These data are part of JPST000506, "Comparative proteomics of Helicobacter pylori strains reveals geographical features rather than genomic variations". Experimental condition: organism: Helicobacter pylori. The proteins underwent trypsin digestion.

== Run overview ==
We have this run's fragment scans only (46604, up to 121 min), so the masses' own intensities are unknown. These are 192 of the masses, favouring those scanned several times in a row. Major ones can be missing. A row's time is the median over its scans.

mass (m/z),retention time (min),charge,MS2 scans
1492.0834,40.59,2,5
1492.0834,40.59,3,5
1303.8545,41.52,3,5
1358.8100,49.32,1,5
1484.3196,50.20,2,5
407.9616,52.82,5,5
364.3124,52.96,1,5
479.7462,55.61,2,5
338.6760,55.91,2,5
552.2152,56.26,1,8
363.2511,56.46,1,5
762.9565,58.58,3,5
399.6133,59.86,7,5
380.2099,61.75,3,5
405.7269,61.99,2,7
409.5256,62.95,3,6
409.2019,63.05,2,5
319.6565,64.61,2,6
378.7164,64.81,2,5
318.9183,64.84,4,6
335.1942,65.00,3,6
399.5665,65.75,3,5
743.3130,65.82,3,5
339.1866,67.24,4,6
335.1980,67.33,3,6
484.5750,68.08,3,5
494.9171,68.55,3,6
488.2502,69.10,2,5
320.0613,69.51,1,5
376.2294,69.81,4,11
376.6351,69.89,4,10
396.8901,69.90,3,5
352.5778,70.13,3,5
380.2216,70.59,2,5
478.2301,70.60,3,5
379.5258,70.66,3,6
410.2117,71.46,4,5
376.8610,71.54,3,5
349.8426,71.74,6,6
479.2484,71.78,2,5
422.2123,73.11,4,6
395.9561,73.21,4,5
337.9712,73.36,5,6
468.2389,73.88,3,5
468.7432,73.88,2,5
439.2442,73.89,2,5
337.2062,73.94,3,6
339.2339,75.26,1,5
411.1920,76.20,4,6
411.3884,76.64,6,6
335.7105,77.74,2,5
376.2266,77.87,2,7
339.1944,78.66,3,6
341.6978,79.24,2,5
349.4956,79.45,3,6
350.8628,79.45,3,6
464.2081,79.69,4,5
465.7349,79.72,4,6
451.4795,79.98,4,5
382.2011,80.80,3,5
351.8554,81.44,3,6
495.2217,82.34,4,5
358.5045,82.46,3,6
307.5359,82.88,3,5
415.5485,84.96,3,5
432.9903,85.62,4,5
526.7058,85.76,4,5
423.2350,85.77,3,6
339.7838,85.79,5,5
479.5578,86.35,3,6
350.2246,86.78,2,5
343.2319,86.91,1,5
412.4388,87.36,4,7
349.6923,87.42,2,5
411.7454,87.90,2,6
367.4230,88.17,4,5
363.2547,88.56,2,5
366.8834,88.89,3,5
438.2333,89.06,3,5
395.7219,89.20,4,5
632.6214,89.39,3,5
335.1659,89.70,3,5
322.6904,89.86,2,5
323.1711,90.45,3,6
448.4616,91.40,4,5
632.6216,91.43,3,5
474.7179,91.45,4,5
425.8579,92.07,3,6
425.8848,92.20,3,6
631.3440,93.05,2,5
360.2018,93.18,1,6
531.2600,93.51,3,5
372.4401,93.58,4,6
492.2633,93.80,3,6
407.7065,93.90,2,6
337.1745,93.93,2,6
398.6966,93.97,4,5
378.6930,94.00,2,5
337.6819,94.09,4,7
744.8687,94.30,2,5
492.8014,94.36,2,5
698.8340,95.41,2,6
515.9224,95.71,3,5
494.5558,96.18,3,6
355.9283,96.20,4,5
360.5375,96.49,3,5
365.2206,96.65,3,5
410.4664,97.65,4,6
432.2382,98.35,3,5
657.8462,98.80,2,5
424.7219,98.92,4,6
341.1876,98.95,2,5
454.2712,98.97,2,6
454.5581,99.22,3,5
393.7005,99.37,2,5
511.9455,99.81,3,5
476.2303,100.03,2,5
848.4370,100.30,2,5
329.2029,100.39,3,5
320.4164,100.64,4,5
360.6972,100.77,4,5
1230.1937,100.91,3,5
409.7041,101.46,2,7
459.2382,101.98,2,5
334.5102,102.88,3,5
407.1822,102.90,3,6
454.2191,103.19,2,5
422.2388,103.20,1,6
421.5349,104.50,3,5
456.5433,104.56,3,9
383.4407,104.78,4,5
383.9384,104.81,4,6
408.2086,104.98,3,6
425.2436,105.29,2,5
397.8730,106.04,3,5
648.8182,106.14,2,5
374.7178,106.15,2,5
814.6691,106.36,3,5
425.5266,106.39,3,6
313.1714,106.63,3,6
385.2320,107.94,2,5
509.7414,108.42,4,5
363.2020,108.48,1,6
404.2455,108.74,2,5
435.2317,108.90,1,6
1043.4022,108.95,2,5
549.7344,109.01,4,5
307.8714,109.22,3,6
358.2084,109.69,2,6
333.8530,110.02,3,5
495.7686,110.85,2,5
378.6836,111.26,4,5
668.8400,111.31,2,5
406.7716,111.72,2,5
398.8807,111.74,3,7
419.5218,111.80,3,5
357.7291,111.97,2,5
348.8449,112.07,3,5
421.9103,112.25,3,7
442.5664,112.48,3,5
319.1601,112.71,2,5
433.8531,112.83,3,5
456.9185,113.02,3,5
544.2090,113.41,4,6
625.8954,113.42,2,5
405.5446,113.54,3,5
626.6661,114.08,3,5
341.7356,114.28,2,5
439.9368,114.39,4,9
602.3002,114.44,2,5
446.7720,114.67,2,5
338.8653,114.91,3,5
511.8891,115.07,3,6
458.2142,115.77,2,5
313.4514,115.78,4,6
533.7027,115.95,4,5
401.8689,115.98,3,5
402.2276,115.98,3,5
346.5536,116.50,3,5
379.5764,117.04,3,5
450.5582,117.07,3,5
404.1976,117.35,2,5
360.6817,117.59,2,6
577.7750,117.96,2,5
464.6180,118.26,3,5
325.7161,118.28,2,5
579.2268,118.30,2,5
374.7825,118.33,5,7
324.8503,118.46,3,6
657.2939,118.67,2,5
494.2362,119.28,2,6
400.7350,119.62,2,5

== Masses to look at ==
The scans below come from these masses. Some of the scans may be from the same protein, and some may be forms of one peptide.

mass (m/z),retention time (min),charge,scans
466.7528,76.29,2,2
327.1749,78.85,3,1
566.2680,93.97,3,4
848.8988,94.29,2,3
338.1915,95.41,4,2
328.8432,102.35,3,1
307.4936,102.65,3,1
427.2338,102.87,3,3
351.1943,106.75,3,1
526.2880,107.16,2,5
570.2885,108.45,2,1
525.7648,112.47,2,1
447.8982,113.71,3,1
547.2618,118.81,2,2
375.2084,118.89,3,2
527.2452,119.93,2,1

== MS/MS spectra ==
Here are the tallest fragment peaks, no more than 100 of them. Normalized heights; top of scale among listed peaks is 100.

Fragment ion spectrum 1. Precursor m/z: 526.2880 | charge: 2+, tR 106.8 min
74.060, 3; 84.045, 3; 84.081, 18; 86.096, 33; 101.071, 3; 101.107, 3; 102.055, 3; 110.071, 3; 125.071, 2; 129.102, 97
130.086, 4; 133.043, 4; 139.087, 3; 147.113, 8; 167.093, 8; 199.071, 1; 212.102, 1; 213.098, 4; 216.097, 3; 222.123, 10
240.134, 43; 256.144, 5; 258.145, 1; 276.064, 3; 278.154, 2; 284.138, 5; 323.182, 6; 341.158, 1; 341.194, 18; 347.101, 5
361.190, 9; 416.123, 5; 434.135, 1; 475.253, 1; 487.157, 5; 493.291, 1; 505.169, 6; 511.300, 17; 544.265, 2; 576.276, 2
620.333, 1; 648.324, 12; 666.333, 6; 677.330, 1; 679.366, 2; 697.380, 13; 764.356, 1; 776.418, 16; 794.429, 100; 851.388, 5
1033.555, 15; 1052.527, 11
Fragment assignments: E-H2O immonium = 84.05, K-NH3 immonium = 84.08, L/I immonium = 86.10, K immonium = 101.11, a1 = 102.06, H immonium = 110.07, y1-H2O = 129.10, y1-NH3 = 130.09, y1 = 147.11, b2-H2O = 240.13, int(PW-CO) = 256.14, b2 = 258.15, int(PW) = 284.14, y2-H2O = 323.18, y2 = 341.19, y4-H2O = 493.29, y4 = 511.30, int(PWGIH[Carbamidomethyl]) = 648.32, y5 = 697.38, y6 = 794.43
Possible sequences:
* EKPWGIH[Carbamidomethyl]K (confidence 90%)
Protein: Outer membrane beta-barrel protein HofC (hofC, A0A0T6M6C4)

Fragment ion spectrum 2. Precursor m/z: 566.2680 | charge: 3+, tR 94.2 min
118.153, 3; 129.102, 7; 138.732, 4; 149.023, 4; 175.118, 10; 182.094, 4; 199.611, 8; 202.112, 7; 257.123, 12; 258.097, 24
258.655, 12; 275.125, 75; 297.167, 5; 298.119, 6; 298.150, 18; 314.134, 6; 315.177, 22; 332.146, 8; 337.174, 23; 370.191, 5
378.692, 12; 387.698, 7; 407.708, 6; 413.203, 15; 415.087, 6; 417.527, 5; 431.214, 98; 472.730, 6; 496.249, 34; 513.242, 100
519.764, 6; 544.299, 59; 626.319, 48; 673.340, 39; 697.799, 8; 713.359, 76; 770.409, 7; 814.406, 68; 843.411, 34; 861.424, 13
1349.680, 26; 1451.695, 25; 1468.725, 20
Fragment assignments: b2 = 275.13, b3-H2O = 314.13, b3 = 332.15, b6^2 = 337.17, b7-H2O^2 = 378.69, b7^2 = 387.70, b4-H2O = 413.20, b4 = 431.21, b5 = 544.30, b6 = 673.34, b8-H2O = 843.41, b8 = 861.42
Possible sequences:
* HHGVIETSLDMGMRN (confidence 99%)
Protein: Small ribosomal subunit protein bS6 (rpsF, P56013)

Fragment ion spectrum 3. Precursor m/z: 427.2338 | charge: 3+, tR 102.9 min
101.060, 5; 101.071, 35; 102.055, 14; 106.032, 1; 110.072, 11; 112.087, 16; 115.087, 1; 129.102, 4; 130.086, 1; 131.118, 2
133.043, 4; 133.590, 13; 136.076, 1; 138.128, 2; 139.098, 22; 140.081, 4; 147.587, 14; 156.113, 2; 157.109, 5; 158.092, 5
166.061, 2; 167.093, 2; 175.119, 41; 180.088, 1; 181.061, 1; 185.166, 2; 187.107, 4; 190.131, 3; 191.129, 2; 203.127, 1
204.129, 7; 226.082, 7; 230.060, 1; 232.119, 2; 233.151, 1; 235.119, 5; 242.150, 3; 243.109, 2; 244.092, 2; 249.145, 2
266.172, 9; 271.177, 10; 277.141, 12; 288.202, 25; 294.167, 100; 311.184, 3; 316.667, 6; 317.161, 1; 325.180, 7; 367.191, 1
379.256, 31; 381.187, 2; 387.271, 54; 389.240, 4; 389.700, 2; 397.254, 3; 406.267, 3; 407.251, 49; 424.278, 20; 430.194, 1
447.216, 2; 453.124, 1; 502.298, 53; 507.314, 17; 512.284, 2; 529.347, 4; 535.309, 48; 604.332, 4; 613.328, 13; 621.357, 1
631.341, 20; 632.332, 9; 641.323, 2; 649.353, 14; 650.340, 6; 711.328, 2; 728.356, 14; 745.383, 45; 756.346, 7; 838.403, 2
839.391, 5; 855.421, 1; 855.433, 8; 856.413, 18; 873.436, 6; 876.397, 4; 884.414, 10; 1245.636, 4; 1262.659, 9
Fragment assignments: Q immonium = 101.07, E immonium = 102.06, H immonium = 110.07, R-NH3 immonium = 112.09, b2^2 = 147.59, y1-H2O = 157.11, y1-NH3 = 158.09, y1 = 175.12, b3^2 = 204.13, int(NE-H2O) = 226.08, int(IQ) = 242.15, int(QN) = 243.11, int(NE) = 244.09, a2 = 266.17, y2-NH3 = 271.18, b2-NH3 = 277.14, y2 = 288.20, b2 = 294.17, b5-NH3^2 = 316.67, b5^2 = 325.18, a3 = 379.26, b6-NH3^2 = 381.19, y3 = 387.27, b3-H2O = 389.24, b6^2 = 389.70, b3 = 407.25, b7^2 = 447.22, y4 = 502.30, a4 = 507.31, b4 = 535.31, y5-H2O = 613.33, a5 = 621.36, y5 = 631.34, b5 = 649.35, y6-NH3 = 728.36, y6 = 745.38, y7-H2O = 855.43, y7-NH3 = 856.41, y7 = 873.44, b7-NH3 = 876.40
Possible sequences:
* RHIQNEDVLR (confidence 99%)
Protein: Pyridoxine 5'-phosphate synthase (pdxJ, A0A6F8EW83)

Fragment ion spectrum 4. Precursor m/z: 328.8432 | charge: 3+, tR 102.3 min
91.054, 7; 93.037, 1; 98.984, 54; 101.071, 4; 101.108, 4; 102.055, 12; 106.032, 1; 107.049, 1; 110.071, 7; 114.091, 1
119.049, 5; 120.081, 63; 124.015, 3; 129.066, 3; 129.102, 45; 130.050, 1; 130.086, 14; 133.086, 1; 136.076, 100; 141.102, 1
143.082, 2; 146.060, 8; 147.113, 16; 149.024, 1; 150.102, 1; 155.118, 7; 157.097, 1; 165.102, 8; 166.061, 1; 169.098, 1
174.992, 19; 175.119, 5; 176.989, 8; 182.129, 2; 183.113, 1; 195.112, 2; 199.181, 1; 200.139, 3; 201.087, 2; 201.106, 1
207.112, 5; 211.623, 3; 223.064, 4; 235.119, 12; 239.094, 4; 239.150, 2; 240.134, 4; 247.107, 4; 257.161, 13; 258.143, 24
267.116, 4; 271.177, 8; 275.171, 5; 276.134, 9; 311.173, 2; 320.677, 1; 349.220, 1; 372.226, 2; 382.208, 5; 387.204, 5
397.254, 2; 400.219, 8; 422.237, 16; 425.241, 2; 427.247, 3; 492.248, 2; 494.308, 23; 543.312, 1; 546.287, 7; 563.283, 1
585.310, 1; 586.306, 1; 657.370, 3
Fragment assignments: Q immonium = 101.07, a1 = 101.11, E immonium = 102.06, F immonium = 120.08, y1-H2O = 129.10, y1-NH3 = 130.09, Y immonium = 136.08, int(AA) = 143.08, y1 = 147.11, b2-H2O = 182.13, b2-NH3 = 183.11, b2 = 200.14, int(AE) = 201.09, y3^2 = 211.62, y2-H2O = 257.16, y2-NH3 = 258.14, b3 = 271.18, y2 = 275.17, int(FQ) = 276.13, a4 = 372.23, b4-H2O = 382.21, b4 = 400.22, y3 = 422.24, b5 = 563.28, y4 = 585.31
Possible sequences:
* KAAEYFQK (confidence 99%)
Protein: beta-lactamase (B0X41_06565, A0AB36KBJ5)

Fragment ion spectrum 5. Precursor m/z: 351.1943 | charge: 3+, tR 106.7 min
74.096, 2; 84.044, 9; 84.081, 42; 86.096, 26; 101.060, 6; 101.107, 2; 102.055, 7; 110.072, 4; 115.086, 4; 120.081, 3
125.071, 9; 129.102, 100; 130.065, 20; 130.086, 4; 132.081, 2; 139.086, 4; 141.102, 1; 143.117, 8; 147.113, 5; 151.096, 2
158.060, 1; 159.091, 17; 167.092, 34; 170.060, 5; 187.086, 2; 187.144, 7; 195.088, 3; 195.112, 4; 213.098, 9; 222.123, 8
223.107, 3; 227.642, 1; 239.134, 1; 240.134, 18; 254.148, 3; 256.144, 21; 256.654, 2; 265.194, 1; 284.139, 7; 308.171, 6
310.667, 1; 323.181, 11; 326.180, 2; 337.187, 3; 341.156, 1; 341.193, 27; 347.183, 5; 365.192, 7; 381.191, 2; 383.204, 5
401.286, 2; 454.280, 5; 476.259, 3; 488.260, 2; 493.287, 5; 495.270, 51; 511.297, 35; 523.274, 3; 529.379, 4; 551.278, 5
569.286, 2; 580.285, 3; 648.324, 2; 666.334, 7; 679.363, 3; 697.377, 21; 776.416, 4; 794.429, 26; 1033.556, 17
The same neutral mass as scan 1, at another charge and at about the same time. The peaks in common include that scan's y1, y2, y4, y5 and y6.
Fragment assignments: E-H2O immonium = 84.04, K-NH3 immonium = 84.08, L/I immonium = 86.10, K immonium = 101.11, a1 = 102.06, H immonium = 110.07, y1-H2O = 129.10, y1-NH3 = 130.09, y1 = 147.11, W immonium = 159.09, y3^2 = 227.64, b2-H2O = 240.13, y2-H2O = 323.18, b3-H2O = 337.19, y2 = 341.19, int(GIH[Carbamidomethyl]) = 365.19, y3 = 454.28, y4-H2O = 493.29, y4 = 511.30, b5-H2O = 580.29, int(PWGIH[Carbamidomethyl]) = 648.32, y5 = 697.38, y6 = 794.43
Possible sequences:
* EKPWGIH[Carbamidomethyl]K (confidence 90%)
Protein: Outer membrane beta-barrel protein HofC (hofC, A0A0T6M6C4)

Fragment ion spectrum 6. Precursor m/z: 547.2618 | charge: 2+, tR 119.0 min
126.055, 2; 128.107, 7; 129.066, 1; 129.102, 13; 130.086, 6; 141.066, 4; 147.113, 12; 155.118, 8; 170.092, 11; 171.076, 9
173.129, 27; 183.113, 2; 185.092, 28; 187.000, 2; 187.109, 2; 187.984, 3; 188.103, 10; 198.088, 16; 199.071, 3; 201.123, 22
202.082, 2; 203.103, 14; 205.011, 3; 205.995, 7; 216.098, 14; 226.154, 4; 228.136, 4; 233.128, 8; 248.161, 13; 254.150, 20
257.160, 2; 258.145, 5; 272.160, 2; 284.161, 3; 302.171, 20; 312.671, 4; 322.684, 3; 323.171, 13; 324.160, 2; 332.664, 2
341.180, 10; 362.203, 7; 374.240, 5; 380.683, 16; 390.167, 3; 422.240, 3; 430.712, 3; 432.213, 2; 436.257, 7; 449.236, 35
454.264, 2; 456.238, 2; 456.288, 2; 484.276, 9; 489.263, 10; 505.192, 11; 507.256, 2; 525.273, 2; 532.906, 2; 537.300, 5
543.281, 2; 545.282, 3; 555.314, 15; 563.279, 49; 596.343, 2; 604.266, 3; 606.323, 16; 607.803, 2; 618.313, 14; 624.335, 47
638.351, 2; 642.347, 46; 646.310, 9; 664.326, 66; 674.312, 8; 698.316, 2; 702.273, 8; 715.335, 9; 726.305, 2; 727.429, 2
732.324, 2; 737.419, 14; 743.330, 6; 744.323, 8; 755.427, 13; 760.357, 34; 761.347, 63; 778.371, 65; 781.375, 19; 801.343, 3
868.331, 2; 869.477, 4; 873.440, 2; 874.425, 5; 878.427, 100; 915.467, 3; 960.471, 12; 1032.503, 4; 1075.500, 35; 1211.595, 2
Fragment assignments: y1-H2O = 129.10, y1-NH3 = 130.09, y1 = 147.11, a2 = 188.10, b2-H2O = 198.09, b2-NH3 = 199.07, b2 = 216.10, y2-H2O = 257.16, y2-NH3 = 258.15, y3 = 374.24, y7-H2O^2 = 430.71, y4 = 489.26, y5 = 618.31, b6-H2O = 702.27, y6 = 781.38, b7-H2O = 801.34, y7 = 878.43
Possible sequences:
* QSPYEDVQK (confidence 99%)
Protein: NADH-quinone oxidoreductase (DD776_06975, A0A438YY51)

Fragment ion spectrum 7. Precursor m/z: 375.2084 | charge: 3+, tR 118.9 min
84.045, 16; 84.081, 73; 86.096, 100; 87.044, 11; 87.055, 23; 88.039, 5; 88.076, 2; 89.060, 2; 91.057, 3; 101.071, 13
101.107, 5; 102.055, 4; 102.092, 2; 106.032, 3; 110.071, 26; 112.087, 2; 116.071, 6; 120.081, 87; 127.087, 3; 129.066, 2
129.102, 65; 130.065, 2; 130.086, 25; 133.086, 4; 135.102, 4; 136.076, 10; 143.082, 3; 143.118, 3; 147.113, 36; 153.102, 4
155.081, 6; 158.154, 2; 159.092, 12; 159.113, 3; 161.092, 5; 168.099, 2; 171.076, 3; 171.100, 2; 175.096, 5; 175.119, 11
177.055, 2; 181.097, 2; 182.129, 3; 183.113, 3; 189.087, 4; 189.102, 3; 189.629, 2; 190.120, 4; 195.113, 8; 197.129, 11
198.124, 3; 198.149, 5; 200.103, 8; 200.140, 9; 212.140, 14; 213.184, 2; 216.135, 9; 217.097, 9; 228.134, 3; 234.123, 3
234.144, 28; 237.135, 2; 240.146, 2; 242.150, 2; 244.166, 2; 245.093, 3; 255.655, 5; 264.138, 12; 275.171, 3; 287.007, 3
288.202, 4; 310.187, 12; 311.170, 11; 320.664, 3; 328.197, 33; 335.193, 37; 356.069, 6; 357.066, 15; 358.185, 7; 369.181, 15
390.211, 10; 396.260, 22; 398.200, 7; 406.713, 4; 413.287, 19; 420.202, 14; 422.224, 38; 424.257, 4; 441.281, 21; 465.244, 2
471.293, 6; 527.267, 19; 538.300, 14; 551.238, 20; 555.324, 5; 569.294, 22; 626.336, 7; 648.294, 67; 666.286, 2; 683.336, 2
Fragment assignments: Q-NH3 immonium = 84.05, K-NH3 immonium = 84.08, L/I immonium = 86.10, N immonium = 87.06, Q immonium = 101.07, a1 = 101.11, F immonium = 120.08, y1-H2O = 129.10, y1-NH3 = 130.09, y1 = 147.11, y3-H2O^2 = 159.09, int(ST-CO) = 161.09, y3^2 = 168.10, int(ST-H2O) = 171.08, b2-H2O = 182.13, b2-NH3 = 183.11, int(ST) = 189.09, int(AQ) = 200.10, b2 = 200.14, b4-H2O^2 = 212.14, y2-H2O = 216.14, int(IN) = 228.13, y2 = 234.14, int(QI) = 242.15, b3-H2O = 310.19, b3-NH3 = 311.17, b3 = 328.20, y3 = 335.19, a4 = 413.29, y4 = 422.22, b4-NH3 = 424.26, b4 = 441.28, b5-NH3 = 538.30, b5 = 555.32, y5 = 569.29, y6 = 683.34
Possible sequences:
* KAQINFSTSK (confidence 99%)
Protein: Cadmium, zinc and cobalt-transporting ATPase (BB432_05525, A0AAX0RJL9)

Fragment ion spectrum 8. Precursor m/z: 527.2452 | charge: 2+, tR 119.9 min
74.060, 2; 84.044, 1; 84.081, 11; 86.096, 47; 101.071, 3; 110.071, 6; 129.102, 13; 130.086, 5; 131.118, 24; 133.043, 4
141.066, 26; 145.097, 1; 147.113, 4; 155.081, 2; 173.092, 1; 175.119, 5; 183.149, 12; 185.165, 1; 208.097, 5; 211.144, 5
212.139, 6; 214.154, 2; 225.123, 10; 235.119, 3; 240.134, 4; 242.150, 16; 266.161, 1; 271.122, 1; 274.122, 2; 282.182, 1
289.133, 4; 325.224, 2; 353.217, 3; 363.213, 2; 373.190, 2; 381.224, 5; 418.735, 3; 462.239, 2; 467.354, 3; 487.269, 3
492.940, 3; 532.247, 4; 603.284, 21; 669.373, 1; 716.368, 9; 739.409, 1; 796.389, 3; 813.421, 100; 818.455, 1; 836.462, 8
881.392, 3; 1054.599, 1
Fragment assignments: T immonium = 74.06, Q-NH3 immonium = 84.04, L/I immonium = 86.10, Q immonium = 101.07, C(cam) immonium = 133.04, a2 = 145.10, b2-H2O = 155.08, b2 = 173.09, y1 = 175.12, y2-NH3 = 289.13, y7 = 881.39
Possible sequences:
* ATSSQLC[Carbamidomethyl]MR (confidence 85%)
* something unlisted (confidence 15%)
Protein: Alanine--tRNA ligase (alaS, A0A2T6VU43)

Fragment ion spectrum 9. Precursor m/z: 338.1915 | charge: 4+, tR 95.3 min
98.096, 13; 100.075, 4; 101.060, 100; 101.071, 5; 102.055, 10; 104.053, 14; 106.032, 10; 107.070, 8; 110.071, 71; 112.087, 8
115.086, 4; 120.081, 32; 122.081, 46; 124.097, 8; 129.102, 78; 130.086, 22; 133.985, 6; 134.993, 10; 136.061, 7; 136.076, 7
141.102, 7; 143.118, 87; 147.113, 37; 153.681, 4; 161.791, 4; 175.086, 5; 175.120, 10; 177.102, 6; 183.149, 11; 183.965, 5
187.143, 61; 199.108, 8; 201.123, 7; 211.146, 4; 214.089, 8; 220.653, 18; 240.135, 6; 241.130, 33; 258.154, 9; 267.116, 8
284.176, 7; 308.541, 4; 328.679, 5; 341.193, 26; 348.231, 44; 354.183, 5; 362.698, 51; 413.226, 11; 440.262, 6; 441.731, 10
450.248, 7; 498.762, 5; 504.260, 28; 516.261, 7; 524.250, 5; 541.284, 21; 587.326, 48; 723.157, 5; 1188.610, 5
Fragment assignments: H immonium = 110.07, R-NH3 immonium = 112.09, F immonium = 120.08, y1-H2O = 129.10, y1-NH3 = 130.09, y1 = 147.11, b2-NH3 = 241.13, b2 = 258.15, y2 = 341.19, y5-NH3^2 = 354.18, y5^2 = 362.70, y3 = 440.26, y7^2 = 441.73, y4 = 587.33
Possible sequences:
* TRPLSAHFVH[Carbamidomethyl]K (confidence 75%)
* something unlisted (confidence 25%)
Protein: carbonic anhydrase (BB451_03625, A0AB73RCJ5), if the peptide is right

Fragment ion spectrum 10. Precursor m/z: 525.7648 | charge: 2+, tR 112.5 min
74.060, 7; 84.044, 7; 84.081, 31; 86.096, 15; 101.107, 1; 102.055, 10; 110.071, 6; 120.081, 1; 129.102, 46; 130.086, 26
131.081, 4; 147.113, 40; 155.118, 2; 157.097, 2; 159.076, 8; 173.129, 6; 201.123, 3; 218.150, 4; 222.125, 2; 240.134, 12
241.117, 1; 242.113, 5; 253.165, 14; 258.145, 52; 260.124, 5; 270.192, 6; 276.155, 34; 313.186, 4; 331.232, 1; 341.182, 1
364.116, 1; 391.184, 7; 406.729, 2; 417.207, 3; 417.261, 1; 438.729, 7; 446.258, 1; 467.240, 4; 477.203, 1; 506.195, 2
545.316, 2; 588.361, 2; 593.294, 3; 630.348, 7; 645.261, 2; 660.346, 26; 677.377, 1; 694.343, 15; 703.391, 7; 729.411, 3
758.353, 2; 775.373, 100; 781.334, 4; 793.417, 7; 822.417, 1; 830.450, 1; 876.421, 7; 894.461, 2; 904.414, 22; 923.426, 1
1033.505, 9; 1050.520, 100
Fragment assignments: E-H2O immonium = 84.04, K-NH3 immonium = 84.08, L/I immonium = 86.10, K immonium = 101.11, E immonium = 102.06, F immonium = 120.08, y1-H2O = 129.10, y1-NH3 = 130.09, y1 = 147.11, b2-NH3 = 253.17, y2-H2O = 258.15, b2 = 270.19, y2 = 276.16, y3 = 391.18, b3 = 417.26, b4 = 545.32, b5 = 660.35, b6-NH3 = 758.35, b6 = 775.37, y6 = 781.33, a7 = 876.42, b7 = 904.41, precursor = 1050.52
Possible sequences:
* IRFQDDEK (confidence 99%)
Protein: Signal recognition particle protein (ffh, Q9ZK62)

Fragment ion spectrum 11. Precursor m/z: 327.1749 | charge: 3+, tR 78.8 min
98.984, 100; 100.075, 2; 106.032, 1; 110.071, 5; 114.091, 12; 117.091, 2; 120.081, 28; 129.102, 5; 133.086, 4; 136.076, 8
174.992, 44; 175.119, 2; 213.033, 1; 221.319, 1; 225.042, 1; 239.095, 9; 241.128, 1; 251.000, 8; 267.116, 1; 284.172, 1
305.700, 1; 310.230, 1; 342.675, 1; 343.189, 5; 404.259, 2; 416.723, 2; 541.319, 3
Fragment assignments: H immonium = 110.07, F immonium = 120.08, y1 = 175.12, y6^2 = 343.19, y3 = 404.26, y7^2 = 416.72, y4 = 541.32
Possible sequences:
* FFGSHTKR (confidence 99%)
Protein: DNA (cytosine-5-)-methyltransferase (AA977_07230, A0A1A9HDX7)

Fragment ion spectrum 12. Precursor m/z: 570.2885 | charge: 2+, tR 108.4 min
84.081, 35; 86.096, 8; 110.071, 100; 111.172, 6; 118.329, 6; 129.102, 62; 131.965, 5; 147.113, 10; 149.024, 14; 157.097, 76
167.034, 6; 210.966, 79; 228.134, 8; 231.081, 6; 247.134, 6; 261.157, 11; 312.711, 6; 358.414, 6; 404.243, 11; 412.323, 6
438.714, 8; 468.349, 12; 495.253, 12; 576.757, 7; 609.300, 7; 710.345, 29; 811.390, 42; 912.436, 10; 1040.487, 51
Fragment assignments: K-NH3 immonium = 84.08, a2 = 129.10, y1 = 147.11, b2 = 157.10, b3 = 228.13, y2 = 261.16, y4 = 495.25, y5 = 609.30, y6 = 710.35, y7 = 811.39, y8 = 912.44, y10 = 1040.49
Possible sequences:
* VGATTTNSFNK (confidence 99%)
Protein: a variant or close relative of DNA ligase (ligA, A0A7K1P1I3)

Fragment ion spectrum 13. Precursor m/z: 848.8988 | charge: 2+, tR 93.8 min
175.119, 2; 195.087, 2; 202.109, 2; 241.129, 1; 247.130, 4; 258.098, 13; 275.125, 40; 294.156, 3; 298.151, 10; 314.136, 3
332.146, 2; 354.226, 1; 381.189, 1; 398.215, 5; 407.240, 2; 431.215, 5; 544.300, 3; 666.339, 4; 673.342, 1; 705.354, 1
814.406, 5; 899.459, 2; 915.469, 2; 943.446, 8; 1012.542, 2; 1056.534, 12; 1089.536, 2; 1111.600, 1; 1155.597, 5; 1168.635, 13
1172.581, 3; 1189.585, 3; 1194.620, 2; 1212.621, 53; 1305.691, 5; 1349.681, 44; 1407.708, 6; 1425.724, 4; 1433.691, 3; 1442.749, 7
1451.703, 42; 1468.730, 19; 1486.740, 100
The same neutral mass as scan 2, at another charge and at about the same time. The peaks in common include that scan's b2, b3, b4, b5 and b6.
Fragment assignments: a2 = 247.13, b2 = 275.13, b3-H2O = 314.14, b3 = 332.15, b4 = 431.22, b5 = 544.30, b6 = 673.34, b10 = 1089.54
Possible sequences:
* HHGVIETSLDMGMRN (confidence 85%)
* something unlisted (confidence 15%)
Protein: Small ribosomal subunit protein bS6 (rpsF, P56013)

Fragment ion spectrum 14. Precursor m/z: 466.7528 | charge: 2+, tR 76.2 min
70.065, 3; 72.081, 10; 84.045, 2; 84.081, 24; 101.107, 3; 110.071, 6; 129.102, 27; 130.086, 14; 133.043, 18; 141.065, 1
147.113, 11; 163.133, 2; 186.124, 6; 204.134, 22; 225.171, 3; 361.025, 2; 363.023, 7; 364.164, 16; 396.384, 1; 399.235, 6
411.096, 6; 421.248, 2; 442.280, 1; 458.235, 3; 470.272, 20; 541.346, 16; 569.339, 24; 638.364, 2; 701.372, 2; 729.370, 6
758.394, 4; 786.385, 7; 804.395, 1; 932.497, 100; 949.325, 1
Fragment assignments: V immonium = 72.08, E-H2O immonium = 84.05, K-NH3 immonium = 84.08, K immonium = 101.11, y1-H2O = 129.10, y1-NH3 = 130.09, C(cam) immonium = 133.04, y1 = 147.11, y2-H2O = 186.12, y2 = 204.13, y3 = 364.16, b3 = 399.24, a4 = 442.28, precursor-NH3^2 = 458.24, b4 = 470.27, a5 = 541.35, b5 = 569.34, a6 = 701.37, b6 = 729.37, a7 = 758.39, b7 = 786.39, precursor = 932.50
Possible sequences:
* RIEAVC[Carbamidomethyl]GK (confidence 99%)
Protein: Alanine--tRNA ligase (alaS, A0A2T6VU43)

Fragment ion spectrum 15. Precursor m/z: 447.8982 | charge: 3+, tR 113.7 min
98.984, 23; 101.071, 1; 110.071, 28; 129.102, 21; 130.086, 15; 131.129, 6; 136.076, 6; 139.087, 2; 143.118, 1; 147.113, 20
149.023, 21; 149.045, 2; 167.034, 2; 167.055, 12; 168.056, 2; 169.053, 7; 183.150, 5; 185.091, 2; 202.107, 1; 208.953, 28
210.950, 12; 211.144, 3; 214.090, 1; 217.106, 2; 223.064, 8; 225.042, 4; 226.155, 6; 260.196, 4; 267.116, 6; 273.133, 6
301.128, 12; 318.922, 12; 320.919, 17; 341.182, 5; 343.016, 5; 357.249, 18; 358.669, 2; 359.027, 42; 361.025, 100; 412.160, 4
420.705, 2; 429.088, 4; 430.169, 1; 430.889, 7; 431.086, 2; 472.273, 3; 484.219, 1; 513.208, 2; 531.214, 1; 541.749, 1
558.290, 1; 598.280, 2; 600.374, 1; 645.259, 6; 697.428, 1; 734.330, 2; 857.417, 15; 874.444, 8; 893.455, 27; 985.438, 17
Fragment assignments: H immonium = 110.07, y1-H2O = 129.10, y1-NH3 = 130.09, Y immonium = 136.08, y1 = 147.11, y2 = 260.20, a2 = 273.13, b2 = 301.13, int(PKD) = 341.18, y3 = 357.25, b3-H2O = 412.16, b3 = 430.17, y4 = 472.27, b8-H2O^2 = 484.22, b4-H2O = 513.21, b4 = 531.21, b9^2 = 541.75, b10^2 = 598.28, y5 = 600.37, b5 = 645.26, y6 = 697.43, b8 = 985.44
Possible sequences:
* HYETNPKDPLK (confidence 99%)
Protein: type I site-specific deoxyribonuclease (B0X56_08245, A0ABD6QV69)

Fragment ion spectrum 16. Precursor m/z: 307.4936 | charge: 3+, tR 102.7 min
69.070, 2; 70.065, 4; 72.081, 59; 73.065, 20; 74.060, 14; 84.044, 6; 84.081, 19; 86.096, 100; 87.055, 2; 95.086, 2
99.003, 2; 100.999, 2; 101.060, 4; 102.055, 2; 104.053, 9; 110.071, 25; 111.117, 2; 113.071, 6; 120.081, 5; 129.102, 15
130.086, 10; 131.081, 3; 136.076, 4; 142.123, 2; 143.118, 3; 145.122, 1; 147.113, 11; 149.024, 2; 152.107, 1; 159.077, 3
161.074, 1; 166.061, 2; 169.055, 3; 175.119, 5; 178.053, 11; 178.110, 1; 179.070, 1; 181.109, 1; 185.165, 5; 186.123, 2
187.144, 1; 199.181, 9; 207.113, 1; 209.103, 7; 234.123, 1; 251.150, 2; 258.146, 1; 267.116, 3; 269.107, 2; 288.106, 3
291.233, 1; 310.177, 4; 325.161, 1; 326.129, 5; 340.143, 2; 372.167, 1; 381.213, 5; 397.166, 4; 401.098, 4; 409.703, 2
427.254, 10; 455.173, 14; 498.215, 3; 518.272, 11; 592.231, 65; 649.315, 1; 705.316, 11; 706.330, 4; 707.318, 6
Fragment assignments: y1^2 = 74.06, K-NH3 immonium = 84.08, L/I immonium = 86.10, M immonium = 104.05, H immonium = 110.07, y1-H2O = 129.10, y1-NH3 = 130.09, Y immonium = 136.08, y1 = 147.11, a2 = 187.14, y2 = 310.18, y5^2 = 325.16, int(GMH) = 326.13, int(MHA) = 340.14, int(HAY) = 372.17, y3 = 381.21, int(GMHA) = 397.17, y4 = 518.27, y5 = 649.32, y6 = 706.33
Possible sequences:
* LTGMHAYK (confidence 99%)
Protein: Polyphosphate kinase (ppk, A0A377RMJ1)

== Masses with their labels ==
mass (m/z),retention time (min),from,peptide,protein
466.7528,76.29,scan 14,RIEAVC[Carbamidomethyl]GK,alaS
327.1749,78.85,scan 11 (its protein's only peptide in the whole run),FFGSHTKR,DNA (cytosine-5-)-methyltransferase (A0A1A9HDX7) (rests on one peptide)
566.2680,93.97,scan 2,HHGVIETSLDMGMRN,rpsF
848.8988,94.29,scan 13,HHGVIETSLDMGMRN,rpsF
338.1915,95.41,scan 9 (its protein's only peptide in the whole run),TRPLSAHFVH[Carbamidomethyl]K (uncertain),"carbonic anhydrase (A0AB73RCJ5), if the peptide is right (rests on one peptide)"
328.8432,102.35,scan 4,KAAEYFQK,beta-lactamase (A0AB36KBJ5)
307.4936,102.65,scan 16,LTGMHAYK,ppk
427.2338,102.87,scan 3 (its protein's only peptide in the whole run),RHIQNEDVLR,pdxJ (rests on one peptide)
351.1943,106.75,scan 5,EKPWGIH[Carbamidomethyl]K,hofC
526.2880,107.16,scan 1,EKPWGIH[Carbamidomethyl]K,hofC
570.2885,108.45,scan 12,VGATTTNSFNK,a variant or close relative of ligA
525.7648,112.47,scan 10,IRFQDDEK,ffh
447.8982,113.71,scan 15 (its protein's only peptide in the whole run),HYETNPKDPLK,type I site-specific deoxyribonuclease (A0ABD6QV69) (rests on one peptide)
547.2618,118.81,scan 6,QSPYEDVQK,NADH-quinone oxidoreductase (A0A438YY51)
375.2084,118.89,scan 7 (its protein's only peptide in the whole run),KAQINFSTSK,"Cadmium, zinc and cobalt-transporting ATPase (A0AAX0RJL9) (rests on one peptide)"
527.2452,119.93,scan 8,ATSSQLC[Carbamidomethyl]MR,alaS

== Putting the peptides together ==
- Scans 8 and 14: 2 peptides of Alanine--tRNA ligase (alaS, A0A2T6VU43). These scans cover residues 57-65 and 684-691 of its 847 residues.